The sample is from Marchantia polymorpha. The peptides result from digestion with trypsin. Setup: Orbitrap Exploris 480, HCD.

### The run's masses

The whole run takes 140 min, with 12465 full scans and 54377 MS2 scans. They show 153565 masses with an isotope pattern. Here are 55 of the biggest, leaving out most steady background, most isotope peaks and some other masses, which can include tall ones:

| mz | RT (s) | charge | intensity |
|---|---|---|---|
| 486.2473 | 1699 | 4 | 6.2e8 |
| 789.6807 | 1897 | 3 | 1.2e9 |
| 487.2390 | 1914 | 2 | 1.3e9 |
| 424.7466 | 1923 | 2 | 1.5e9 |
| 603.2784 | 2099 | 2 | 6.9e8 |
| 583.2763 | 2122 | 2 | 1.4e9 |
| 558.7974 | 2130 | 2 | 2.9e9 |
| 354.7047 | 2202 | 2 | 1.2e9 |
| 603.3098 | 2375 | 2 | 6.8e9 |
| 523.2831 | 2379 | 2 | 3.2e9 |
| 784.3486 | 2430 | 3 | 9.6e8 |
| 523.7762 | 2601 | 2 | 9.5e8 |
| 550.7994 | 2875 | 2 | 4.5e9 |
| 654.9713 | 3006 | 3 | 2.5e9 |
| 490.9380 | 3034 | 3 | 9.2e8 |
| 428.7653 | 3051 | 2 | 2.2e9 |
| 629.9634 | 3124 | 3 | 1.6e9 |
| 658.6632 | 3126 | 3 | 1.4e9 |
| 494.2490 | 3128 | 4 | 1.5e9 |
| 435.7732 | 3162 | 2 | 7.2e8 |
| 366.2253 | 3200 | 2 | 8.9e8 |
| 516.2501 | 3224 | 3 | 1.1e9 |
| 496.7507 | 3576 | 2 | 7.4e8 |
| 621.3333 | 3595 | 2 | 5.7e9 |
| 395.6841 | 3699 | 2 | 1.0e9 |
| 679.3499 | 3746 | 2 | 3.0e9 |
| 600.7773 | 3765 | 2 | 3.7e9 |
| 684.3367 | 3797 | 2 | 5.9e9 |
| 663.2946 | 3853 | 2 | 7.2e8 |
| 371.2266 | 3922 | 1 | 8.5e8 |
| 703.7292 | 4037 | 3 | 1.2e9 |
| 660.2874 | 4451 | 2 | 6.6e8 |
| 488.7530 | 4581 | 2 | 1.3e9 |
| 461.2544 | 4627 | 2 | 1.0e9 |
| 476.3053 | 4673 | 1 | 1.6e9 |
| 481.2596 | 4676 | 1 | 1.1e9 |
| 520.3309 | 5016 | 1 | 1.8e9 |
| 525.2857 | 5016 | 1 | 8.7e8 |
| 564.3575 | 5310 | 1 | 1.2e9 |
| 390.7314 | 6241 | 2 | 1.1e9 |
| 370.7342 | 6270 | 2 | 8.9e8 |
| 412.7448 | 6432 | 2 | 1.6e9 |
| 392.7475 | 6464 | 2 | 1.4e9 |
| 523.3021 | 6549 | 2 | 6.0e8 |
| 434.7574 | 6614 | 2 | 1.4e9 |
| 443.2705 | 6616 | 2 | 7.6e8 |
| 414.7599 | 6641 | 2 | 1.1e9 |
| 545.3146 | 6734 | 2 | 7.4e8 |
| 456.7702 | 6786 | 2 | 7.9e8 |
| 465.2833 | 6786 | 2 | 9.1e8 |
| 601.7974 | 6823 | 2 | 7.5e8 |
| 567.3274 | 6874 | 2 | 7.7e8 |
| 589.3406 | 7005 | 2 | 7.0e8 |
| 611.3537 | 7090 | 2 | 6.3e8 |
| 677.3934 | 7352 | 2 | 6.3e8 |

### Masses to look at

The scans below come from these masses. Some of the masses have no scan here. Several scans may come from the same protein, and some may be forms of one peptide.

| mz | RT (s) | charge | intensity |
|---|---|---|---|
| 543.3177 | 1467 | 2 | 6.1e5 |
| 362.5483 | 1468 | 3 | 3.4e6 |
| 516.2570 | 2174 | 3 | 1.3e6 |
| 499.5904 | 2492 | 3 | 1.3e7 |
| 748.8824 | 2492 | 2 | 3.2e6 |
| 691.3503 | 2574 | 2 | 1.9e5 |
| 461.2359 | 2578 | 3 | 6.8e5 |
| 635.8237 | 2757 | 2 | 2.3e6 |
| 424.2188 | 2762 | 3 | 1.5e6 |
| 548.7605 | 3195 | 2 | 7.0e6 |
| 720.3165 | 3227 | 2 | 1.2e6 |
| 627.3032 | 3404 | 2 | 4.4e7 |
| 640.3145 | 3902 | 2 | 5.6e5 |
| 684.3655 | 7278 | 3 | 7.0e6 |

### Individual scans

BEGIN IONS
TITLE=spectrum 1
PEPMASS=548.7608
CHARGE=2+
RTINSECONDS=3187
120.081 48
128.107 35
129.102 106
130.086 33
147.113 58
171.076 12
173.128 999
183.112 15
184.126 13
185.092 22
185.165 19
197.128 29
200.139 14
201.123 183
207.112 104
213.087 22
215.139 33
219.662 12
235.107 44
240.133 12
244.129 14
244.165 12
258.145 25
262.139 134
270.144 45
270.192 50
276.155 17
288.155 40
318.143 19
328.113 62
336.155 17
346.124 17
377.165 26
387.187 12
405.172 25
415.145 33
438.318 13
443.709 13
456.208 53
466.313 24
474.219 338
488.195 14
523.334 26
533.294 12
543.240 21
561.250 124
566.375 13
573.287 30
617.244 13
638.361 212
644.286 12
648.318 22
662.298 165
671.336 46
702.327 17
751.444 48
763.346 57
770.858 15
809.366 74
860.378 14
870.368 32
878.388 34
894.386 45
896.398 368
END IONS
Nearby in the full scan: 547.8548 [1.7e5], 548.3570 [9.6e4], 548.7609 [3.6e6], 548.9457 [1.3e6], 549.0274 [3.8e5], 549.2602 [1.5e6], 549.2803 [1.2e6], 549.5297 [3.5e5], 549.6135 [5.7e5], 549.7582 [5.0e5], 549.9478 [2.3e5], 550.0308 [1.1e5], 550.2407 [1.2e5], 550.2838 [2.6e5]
Peptide: SISFTSPDDK
How sure: confident
Alternatives: none close
Labelled peaks:
120.08,imm(F)
129.10,y1-H2O
130.09,y1-NH3
147.11,y1
173.13,a2
183.11,b2-H2O
185.09,internal SP
201.12,b2
207.11,internal SF-CO
213.09,internal PD
235.11,internal SF
244.13,y2-H2O
262.14,y2
270.14,b3-H2O
288.16,b3
318.14,internal SFT-H2O
328.11,internal PDD
336.16,internal SFT
377.17,y3
415.15,internal SPDD
456.21,y4-H2O
474.22,y4
543.24,y5-H2O
561.25,y5
644.29,y6-H2O
662.30,y6
809.37,y7
878.39,y8-H2O
896.40,y8

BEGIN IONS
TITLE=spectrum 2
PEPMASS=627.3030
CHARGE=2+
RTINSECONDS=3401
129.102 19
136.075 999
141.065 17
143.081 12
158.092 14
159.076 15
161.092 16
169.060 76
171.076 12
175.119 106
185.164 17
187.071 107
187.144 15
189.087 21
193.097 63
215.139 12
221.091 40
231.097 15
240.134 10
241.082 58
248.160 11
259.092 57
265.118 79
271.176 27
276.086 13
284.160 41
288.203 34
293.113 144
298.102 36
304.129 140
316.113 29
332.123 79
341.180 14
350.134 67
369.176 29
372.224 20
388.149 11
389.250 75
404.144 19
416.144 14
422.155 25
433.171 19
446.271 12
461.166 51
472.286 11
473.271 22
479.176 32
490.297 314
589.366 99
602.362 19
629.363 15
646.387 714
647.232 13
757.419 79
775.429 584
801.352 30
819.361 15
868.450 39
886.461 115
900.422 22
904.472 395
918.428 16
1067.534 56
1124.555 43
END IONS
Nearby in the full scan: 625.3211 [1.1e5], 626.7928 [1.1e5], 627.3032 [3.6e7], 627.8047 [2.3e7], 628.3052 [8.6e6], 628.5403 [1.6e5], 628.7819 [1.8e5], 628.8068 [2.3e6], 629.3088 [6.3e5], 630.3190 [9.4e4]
Peptide: EGYEEGVTTLR
How sure: confident
Alternatives: none close
Labelled peaks:
136.08,imm(Y)
158.09,y1-NH3
159.08,a2
169.06,b2-H2O
175.12,y1
187.07,b2
187.14,internal TL-CO
193.10,internal GY-CO
215.14,internal TL
221.09,internal GY
231.10,internal EE-CO
241.08,internal EE-H2O
259.09,internal EE
265.12,internal YE-CO
271.18,y2-NH3
288.20,y2
293.11,internal YE
298.10,internal EEG-H2O
316.11,internal EEG
332.12,b3-H2O
350.13,b3
372.22,y3-NH3
389.25,y3
404.14,internal YEE-H2O
422.16,internal YEE
461.17,b4-H2O
472.29,y4-H2O
473.27,y4-NH3
479.18,b4
490.30,y4
589.37,y5
629.36,y6-NH3
646.39,y6
647.23,b6-H2O
757.42,y7-H2O
775.43,y7
886.46,y8-H2O
904.47,y8
1067.53,y9
1124.56,y10

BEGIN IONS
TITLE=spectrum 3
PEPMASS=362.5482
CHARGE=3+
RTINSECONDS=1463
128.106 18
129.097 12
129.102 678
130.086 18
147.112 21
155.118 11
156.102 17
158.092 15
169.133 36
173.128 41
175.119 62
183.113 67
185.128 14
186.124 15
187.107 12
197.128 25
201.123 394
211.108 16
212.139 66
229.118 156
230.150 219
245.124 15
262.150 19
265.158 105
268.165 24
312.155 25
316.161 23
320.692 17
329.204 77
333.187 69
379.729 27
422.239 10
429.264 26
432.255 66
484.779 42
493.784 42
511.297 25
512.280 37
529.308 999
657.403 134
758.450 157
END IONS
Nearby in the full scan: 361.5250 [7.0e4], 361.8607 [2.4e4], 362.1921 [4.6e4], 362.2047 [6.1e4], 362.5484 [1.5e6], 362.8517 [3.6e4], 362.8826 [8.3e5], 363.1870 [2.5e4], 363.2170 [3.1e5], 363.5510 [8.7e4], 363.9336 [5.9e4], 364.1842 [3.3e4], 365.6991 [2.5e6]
Peptide: VEVTKPVASR
How sure: confident
Alternatives: none close
Labelled peaks:
158.09,y1-NH3
169.13,internal PV-CO
175.12,y1
197.13,internal PV
201.12,a2
211.11,b2-H2O
212.14,internal TK-H2O
229.12,b2
230.15,internal TK
245.12,y2-NH3
262.15,y2
265.16,y5++
268.17,internal PVA
316.16,y3-NH3
320.69,y6-NH3++
329.20,y6++
333.19,y3
379.73,y7++
429.26,y8++
432.26,y4
484.78,y9-H2O++
493.78,y9++
511.30,y5-H2O
512.28,y5-NH3
529.31,y5
657.40,y6
758.45,y7

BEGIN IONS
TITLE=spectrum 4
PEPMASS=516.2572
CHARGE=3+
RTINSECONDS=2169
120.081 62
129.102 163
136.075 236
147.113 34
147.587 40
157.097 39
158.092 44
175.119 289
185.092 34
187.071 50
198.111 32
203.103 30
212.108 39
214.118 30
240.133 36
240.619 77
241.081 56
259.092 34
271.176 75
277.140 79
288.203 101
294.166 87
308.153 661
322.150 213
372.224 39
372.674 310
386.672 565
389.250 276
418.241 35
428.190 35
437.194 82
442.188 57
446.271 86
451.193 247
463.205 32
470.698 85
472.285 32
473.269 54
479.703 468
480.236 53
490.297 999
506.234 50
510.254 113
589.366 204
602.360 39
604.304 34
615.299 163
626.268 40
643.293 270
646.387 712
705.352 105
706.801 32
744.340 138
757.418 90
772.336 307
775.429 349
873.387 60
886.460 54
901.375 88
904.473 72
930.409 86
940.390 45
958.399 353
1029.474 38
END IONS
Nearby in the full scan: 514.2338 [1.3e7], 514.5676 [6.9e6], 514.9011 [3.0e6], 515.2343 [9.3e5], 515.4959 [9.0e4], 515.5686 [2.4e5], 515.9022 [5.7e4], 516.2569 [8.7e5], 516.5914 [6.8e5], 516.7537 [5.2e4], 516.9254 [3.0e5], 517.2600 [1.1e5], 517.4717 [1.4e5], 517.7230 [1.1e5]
Compared with scan 2, this peptide measures about 293.16 Da heavier. Recurring here: scan 2's y1, y2, y3, y4, y5, y6, y7 and y8. Moved by the same mass: that scan's b3 to 643.29 (b5 here), b4 to 772.34 (b6 here).
Peptide: HREGYEEGVTTLR
How sure: confident
Alternatives: none close
Labelled peaks:
129.10,internal GV-CO
136.08,imm(Y)
147.59,b2++
157.10,internal GV
158.09,y1-NH3
175.12,y1
187.07,internal EG
203.10,b3-H2O++
212.11,b3++
240.62,b4++
241.08,internal EE-H2O
259.09,internal EE
271.18,y2-NH3
277.14,b2-NH3
288.20,y2
294.17,b2
322.15,b5++
372.22,y3-NH3
386.67,b6++
389.25,y3
442.19,b7-H2O++
451.19,b7++
463.21,b4-NH3
470.70,b8-H2O++
472.29,y4-H2O
473.27,y4-NH3
479.70,b8++
490.30,y4
506.23,internal REGY
510.25,parent-H2O+++
589.37,y5
615.30,a5
626.27,b5-NH3
643.29,b5
646.39,y6
705.35,y12++
744.34,a6
757.42,y7-H2O
772.34,b6
775.43,y7
873.39,a7
886.46,y8-H2O
901.38,b7
904.47,y8
930.41,a8
940.39,b8-H2O
958.40,b8

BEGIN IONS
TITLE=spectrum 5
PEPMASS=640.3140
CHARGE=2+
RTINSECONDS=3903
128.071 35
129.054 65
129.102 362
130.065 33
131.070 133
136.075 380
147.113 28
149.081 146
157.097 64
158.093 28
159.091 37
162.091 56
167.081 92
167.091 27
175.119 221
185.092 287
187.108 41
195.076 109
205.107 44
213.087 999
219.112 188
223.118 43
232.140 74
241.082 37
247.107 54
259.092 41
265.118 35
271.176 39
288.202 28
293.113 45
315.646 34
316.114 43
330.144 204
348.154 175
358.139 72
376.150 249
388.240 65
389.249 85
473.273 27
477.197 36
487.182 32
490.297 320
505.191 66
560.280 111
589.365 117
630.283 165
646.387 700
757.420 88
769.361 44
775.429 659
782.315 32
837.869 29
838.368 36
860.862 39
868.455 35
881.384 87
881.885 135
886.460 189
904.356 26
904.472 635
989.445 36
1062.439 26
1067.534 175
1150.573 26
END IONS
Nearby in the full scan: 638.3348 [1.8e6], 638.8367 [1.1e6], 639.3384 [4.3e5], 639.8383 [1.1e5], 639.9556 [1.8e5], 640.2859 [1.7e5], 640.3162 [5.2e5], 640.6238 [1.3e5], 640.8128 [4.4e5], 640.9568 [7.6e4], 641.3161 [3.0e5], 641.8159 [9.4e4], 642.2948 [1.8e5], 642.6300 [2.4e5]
Relative to scan 2, the neutral mass is about 26.02 Da heavier. Recurring here: that scan's y2, y3, y4, y5, y6, y7, y8 and y9. Moved by the same mass: that scan's b2 to 213.09, b3 to 376.15, b4 to 505.19.
Peptide: [+26.0157]-EGYEEGVTTLR
How sure: likely
Alternatives: none close
Labelled peaks:
128.07,a1
129.10,internal GV-CO
136.08,imm(Y)
157.10,internal GV
158.09,y1-NH3
175.12,y1
185.09,a2
195.08,b2-H2O
213.09,b2
241.08,internal EE-H2O
259.09,internal EE
265.12,internal YE-CO
271.18,y2-NH3
288.20,y2
293.11,internal YE
316.11,internal EEG
348.15,a3
358.14,b3-H2O
376.15,b3
389.25,y3
473.27,y4-NH3
477.20,a4
487.18,b4-H2O
490.30,y4
505.19,b4
589.37,y5
646.39,y6
757.42,y7-H2O
775.43,y7
886.46,y8-H2O
904.47,y8
1067.53,y9

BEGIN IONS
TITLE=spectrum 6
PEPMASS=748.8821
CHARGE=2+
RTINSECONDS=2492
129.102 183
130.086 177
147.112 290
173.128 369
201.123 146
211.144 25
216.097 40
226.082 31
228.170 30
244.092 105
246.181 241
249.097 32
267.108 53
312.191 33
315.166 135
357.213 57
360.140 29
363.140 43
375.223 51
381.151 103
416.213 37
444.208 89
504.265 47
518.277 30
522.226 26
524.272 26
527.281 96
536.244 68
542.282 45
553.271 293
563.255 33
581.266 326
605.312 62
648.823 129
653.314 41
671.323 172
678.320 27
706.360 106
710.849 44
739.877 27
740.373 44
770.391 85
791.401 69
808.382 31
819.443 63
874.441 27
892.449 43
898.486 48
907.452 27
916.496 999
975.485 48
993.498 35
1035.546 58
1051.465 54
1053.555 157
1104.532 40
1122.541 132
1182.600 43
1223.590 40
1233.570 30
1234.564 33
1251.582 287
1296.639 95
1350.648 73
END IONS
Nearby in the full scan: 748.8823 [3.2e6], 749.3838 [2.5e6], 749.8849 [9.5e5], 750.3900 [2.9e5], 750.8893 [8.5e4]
Peptide: SINEHPLTTEEVK
How sure: confident
Alternatives: none close
Labelled peaks:
129.10,y1-H2O
130.09,y1-NH3
147.11,y1
173.13,a2
201.12,b2
211.14,internal PL
216.10,internal NE-CO
226.08,internal NE-H2O
228.17,y2-H2O
244.09,internal NE
246.18,y2
249.10,internal EH-H2O
267.11,internal EH
312.19,internal PLT
315.17,b3
357.21,y3-H2O
360.14,internal TEE
363.14,internal NEH-H2O
375.22,y3
381.15,internal NEH
416.21,a4
444.21,b4
504.27,y4
518.28,y9-H2O++
527.28,y9++
542.28,internal PLTTE
553.27,a5
563.26,b5-H2O
581.27,b5
605.31,y5
648.82,y11++
671.32,internal PLTTEE
678.32,b6
706.36,y6
739.88,parent-H2O++
740.37,parent-NH3++
791.40,b7
819.44,y7
874.44,b8-H2O
892.45,b8
898.49,y8-H2O
916.50,y8
975.49,b9-H2O
993.50,b9
1035.55,y9-H2O
1053.56,y9
1104.53,b10-H2O
1122.54,b10
1182.60,y10
1223.59,a11
1233.57,b11-H2O
1234.56,b11-NH3
1251.58,b11
1296.64,y11
1350.65,b12

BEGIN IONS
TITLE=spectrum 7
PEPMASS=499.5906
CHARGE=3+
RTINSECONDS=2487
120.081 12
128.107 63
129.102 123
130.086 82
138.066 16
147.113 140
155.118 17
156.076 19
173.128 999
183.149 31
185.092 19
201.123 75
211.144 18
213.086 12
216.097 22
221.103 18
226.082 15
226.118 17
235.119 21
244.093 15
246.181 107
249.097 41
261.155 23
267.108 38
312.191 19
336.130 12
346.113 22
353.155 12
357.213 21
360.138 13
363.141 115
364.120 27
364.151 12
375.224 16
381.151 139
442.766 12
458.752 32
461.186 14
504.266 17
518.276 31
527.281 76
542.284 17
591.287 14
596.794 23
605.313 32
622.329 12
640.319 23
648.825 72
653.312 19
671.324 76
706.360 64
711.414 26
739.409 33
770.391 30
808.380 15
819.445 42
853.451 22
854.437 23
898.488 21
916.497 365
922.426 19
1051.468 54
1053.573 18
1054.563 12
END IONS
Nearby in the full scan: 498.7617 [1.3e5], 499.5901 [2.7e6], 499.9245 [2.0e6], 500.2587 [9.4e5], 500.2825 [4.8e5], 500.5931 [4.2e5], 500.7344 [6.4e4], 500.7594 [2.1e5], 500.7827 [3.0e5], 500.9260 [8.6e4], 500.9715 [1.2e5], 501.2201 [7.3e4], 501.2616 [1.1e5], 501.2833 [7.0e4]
Same neutral mass as scan 6, at another charge and at about the same time. Recurring here: that scan's y3, y4, y5, y6, y7, y8, y9++ and y11++.
Peptide: SINEHPLTTEEVK
How sure: confident
Alternatives: none close
Labelled peaks:
129.10,y1-H2O
130.09,y1-NH3
147.11,y1
173.13,a2
183.15,internal PL-CO
201.12,b2
211.14,internal PL
216.10,internal NE-CO
226.08,internal NE-H2O
235.12,internal HP
244.09,internal NE
246.18,y2
249.10,internal EH-H2O
267.11,internal EH
312.19,internal PLT
357.21,y3-H2O
360.14,internal TEE
363.14,internal NEH-H2O
375.22,y3
381.15,internal NEH
458.75,y8++
461.19,internal TTEE
504.27,y4
518.28,y9-H2O++
527.28,y9++
542.28,internal PLTTE
605.31,y5
648.83,y11++
671.32,internal PLTTEE
706.36,y6
819.45,y7
898.49,y8-H2O
916.50,y8

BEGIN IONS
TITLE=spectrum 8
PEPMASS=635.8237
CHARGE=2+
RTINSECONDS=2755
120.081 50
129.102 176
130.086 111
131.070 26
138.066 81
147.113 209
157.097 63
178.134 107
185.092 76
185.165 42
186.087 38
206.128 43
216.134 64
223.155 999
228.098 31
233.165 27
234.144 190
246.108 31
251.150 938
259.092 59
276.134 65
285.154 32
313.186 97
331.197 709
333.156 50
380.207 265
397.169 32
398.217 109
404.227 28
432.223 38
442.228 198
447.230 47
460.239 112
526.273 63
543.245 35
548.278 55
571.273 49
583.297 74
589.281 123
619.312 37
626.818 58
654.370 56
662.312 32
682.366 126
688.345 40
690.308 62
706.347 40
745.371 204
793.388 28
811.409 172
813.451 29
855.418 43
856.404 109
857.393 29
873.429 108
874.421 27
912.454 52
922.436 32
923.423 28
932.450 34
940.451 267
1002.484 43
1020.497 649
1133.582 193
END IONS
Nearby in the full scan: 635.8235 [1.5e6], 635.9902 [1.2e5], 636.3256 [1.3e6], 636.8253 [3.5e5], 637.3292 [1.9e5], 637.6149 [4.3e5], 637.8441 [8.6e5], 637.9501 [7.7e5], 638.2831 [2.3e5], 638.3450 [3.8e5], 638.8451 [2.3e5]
Peptide: HLFQGVEEPSK
How sure: confident
Alternatives: none close
Labelled peaks:
120.08,imm(F)
129.10,y1-H2O
130.09,y1-NH3
147.11,y1
157.10,internal GV
185.09,internal PS
186.09,internal QG
216.13,y2-H2O
223.16,a2
234.14,y2
251.15,b2
259.09,internal EE
276.13,internal FQ
285.15,internal QGV
313.19,y3-H2O
331.20,y3
333.16,internal FQG
380.21,b3-H2O
398.22,b3
432.22,internal FQGV
442.23,y4-H2O
460.24,y4
526.27,b4
571.27,y5-H2O
583.30,b5
589.28,y5
626.82,parent-H2O++
654.37,a6
682.37,b6
688.35,y6
745.37,y7
811.41,b7
855.42,y8-H2O
856.40,y8-NH3
873.43,y8
912.45,a8
922.44,b8-H2O
923.42,b8-NH3
940.45,b8
1002.48,y9-H2O
1020.50,y9
1133.58,y10

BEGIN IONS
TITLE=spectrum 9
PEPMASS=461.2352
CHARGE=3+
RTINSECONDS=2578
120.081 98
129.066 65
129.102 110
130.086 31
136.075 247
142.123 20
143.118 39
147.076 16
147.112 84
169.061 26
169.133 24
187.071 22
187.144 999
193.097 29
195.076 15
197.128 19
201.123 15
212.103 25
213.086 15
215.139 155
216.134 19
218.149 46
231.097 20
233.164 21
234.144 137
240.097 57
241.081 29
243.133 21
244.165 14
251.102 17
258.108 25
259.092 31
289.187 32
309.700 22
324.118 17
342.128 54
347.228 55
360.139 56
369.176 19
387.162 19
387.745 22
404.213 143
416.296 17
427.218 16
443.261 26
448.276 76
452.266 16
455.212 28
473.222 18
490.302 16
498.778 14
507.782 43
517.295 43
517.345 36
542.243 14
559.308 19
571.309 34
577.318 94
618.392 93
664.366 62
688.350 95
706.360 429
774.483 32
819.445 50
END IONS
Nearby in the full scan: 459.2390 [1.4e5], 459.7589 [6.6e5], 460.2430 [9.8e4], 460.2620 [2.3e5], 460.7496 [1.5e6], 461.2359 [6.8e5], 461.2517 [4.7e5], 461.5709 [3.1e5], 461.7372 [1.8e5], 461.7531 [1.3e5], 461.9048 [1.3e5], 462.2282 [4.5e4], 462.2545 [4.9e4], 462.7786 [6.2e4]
Relative to scan 2, the neutral mass is about 128.09 Da heavier. The peaks in common include that scan's b2. Shifted by that mass: scan 2's y2 to 416.30 (y3 here), y3 to 517.35 (y4 here), y4 to 618.39 (y5 here), y6 to 774.48 (y7 here).
Peptide: EGYEEGVTTLRK
How sure: confident
Alternatives: none close
Labelled peaks:
129.10,y1-H2O
130.09,y1-NH3
136.08,imm(Y)
147.11,y1
169.06,b2-H2O
187.07,b2
309.70,y5++
387.75,y7++
416.30,y3
443.26,y8-H2O++
452.27,y8++
507.78,y9-H2O++
517.35,y4
618.39,y5
774.48,y7

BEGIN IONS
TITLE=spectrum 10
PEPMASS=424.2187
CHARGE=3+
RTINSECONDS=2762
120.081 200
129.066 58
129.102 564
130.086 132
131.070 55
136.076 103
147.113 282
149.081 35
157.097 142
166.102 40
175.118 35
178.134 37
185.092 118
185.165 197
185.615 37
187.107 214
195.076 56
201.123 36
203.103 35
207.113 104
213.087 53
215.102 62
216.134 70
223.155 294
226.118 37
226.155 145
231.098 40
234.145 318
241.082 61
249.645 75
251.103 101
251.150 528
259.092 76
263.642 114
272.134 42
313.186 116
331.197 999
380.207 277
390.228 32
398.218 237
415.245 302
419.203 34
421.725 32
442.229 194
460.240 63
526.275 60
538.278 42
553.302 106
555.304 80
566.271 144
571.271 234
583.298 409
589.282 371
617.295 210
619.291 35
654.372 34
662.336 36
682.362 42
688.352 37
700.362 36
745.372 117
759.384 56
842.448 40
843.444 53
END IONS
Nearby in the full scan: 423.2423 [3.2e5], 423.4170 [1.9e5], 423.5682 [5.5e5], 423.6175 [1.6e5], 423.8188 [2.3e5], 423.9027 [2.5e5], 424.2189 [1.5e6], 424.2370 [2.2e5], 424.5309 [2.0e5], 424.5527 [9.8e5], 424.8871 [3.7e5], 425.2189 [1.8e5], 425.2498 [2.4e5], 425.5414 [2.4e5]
The same neutral mass as scan 8, in a different charge state and at about the same time. The peaks in common include scan 8's b6, y1, y2, y3, y4, y5, y6 and y7.
Peptide: HLFQGVEEPSK
How sure: confident
Alternatives: none close
Labelled peaks:
120.08,imm(F)
129.10,y1-H2O
130.09,y1-NH3
147.11,y1
157.10,y3-H2O++
166.10,y3++
185.09,internal PS
216.13,y2-H2O
223.16,a2
231.10,internal EE-CO
234.15,y2
241.08,internal EE-H2O
251.15,b2
259.09,internal EE
263.64,b4++
313.19,y3-H2O
331.20,y3
380.21,b3-H2O
398.22,b3
442.23,y4-H2O
460.24,y4
526.28,b4
555.30,a5
566.27,b5-NH3
571.27,y5-H2O
583.30,b5
589.28,y5
654.37,a6
682.36,b6
688.35,y6
745.37,y7

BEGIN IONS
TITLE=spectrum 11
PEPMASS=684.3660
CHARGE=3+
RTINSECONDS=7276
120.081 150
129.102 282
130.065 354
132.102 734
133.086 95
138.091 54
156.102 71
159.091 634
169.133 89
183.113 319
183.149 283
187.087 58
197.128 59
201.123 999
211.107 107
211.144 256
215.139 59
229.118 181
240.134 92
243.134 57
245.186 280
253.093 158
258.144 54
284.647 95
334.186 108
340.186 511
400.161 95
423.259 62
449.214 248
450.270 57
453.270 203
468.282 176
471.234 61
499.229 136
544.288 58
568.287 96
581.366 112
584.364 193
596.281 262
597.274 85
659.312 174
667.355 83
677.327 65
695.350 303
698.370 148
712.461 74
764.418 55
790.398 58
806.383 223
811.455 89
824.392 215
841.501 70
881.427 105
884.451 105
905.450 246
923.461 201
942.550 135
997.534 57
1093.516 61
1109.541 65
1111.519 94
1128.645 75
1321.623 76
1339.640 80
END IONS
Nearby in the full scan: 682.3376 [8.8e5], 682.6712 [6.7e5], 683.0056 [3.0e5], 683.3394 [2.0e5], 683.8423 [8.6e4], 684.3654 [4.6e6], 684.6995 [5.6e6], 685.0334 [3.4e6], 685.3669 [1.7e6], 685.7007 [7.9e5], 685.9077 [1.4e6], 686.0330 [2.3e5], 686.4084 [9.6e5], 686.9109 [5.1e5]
Peptide: EVPVHDFVWTEKPLELL
How sure: confident
Alternatives: none close
Labelled peaks:
120.08,imm(F)
132.10,y1
159.09,imm(W)
169.13,internal VP-CO
183.15,internal PL-CO
197.13,internal VP
201.12,a2
211.11,b2-H2O
211.14,internal PL
215.14,internal LE-CO
229.12,b2
240.13,internal EK-H2O
243.13,internal LE
245.19,y2
253.09,internal HD
258.14,internal EK
334.19,internal PVH
340.19,internal PLE
400.16,internal HDF
449.21,internal PVHD
453.27,internal PLEL
468.28,internal EKPL
499.23,internal VHDF
544.29,b5-H2O
584.36,y5
596.28,internal PVHDF
659.31,b6-H2O
677.33,b6
695.35,internal PVHDFV
712.46,y6
806.38,b7-H2O
824.39,b7
841.50,y7
905.45,b8-H2O
923.46,b8
942.55,y8
1109.54,b9
1321.62,b11-H2O
1339.64,b11

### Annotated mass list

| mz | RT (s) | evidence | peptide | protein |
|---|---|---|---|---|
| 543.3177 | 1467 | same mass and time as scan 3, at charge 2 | VEVTKPVASR | Putative rRNA methyltransferase (A0A176W1Q6) |
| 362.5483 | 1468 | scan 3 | VEVTKPVASR | Putative rRNA methyltransferase (A0A176W1Q6) |
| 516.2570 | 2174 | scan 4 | HREGYEEGVTTLR | Putative rRNA methyltransferase (A0A176W1Q6) |
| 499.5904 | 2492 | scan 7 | SINEHPLTTEEVK | Putative rRNA methyltransferase (A0A176W1Q6) |
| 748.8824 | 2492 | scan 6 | SINEHPLTTEEVK | Putative rRNA methyltransferase (A0A176W1Q6) |
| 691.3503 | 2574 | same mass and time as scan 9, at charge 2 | EGYEEGVTTLRK | Putative rRNA methyltransferase (A0A176W1Q6) |
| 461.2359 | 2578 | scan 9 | EGYEEGVTTLRK | Putative rRNA methyltransferase (A0A176W1Q6) |
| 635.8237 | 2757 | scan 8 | HLFQGVEEPSK | Putative rRNA methyltransferase (A0A176W1Q6) |
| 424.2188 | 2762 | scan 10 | HLFQGVEEPSK | Putative rRNA methyltransferase (A0A176W1Q6) |
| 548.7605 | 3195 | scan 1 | SISFTSPDDK | Putative rRNA methyltransferase (A0A176W1Q6) |
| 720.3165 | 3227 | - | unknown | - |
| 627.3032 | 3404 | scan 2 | EGYEEGVTTLR | Putative rRNA methyltransferase (A0A176W1Q6) |
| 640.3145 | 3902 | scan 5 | [+26.0157]-EGYEEGVTTLR (uncertain) | Putative rRNA methyltransferase (A0A176W1Q6), if the peptide is right |
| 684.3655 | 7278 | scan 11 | EVPVHDFVWTEKPLELL | Putative rRNA methyltransferase (A0A176W1Q6) |

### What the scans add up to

- Scans 1, 2, 3, 4, 6, 7, 8, 9, 10 and 11: 8 peptides of Putative rRNA methyltransferase (AXG93_1774s1070, A0A176W1Q6). These scans cover residues 206-215, 243-253, 266-296 and 301-323 of its 866 residues. Scan 5 may belong here too.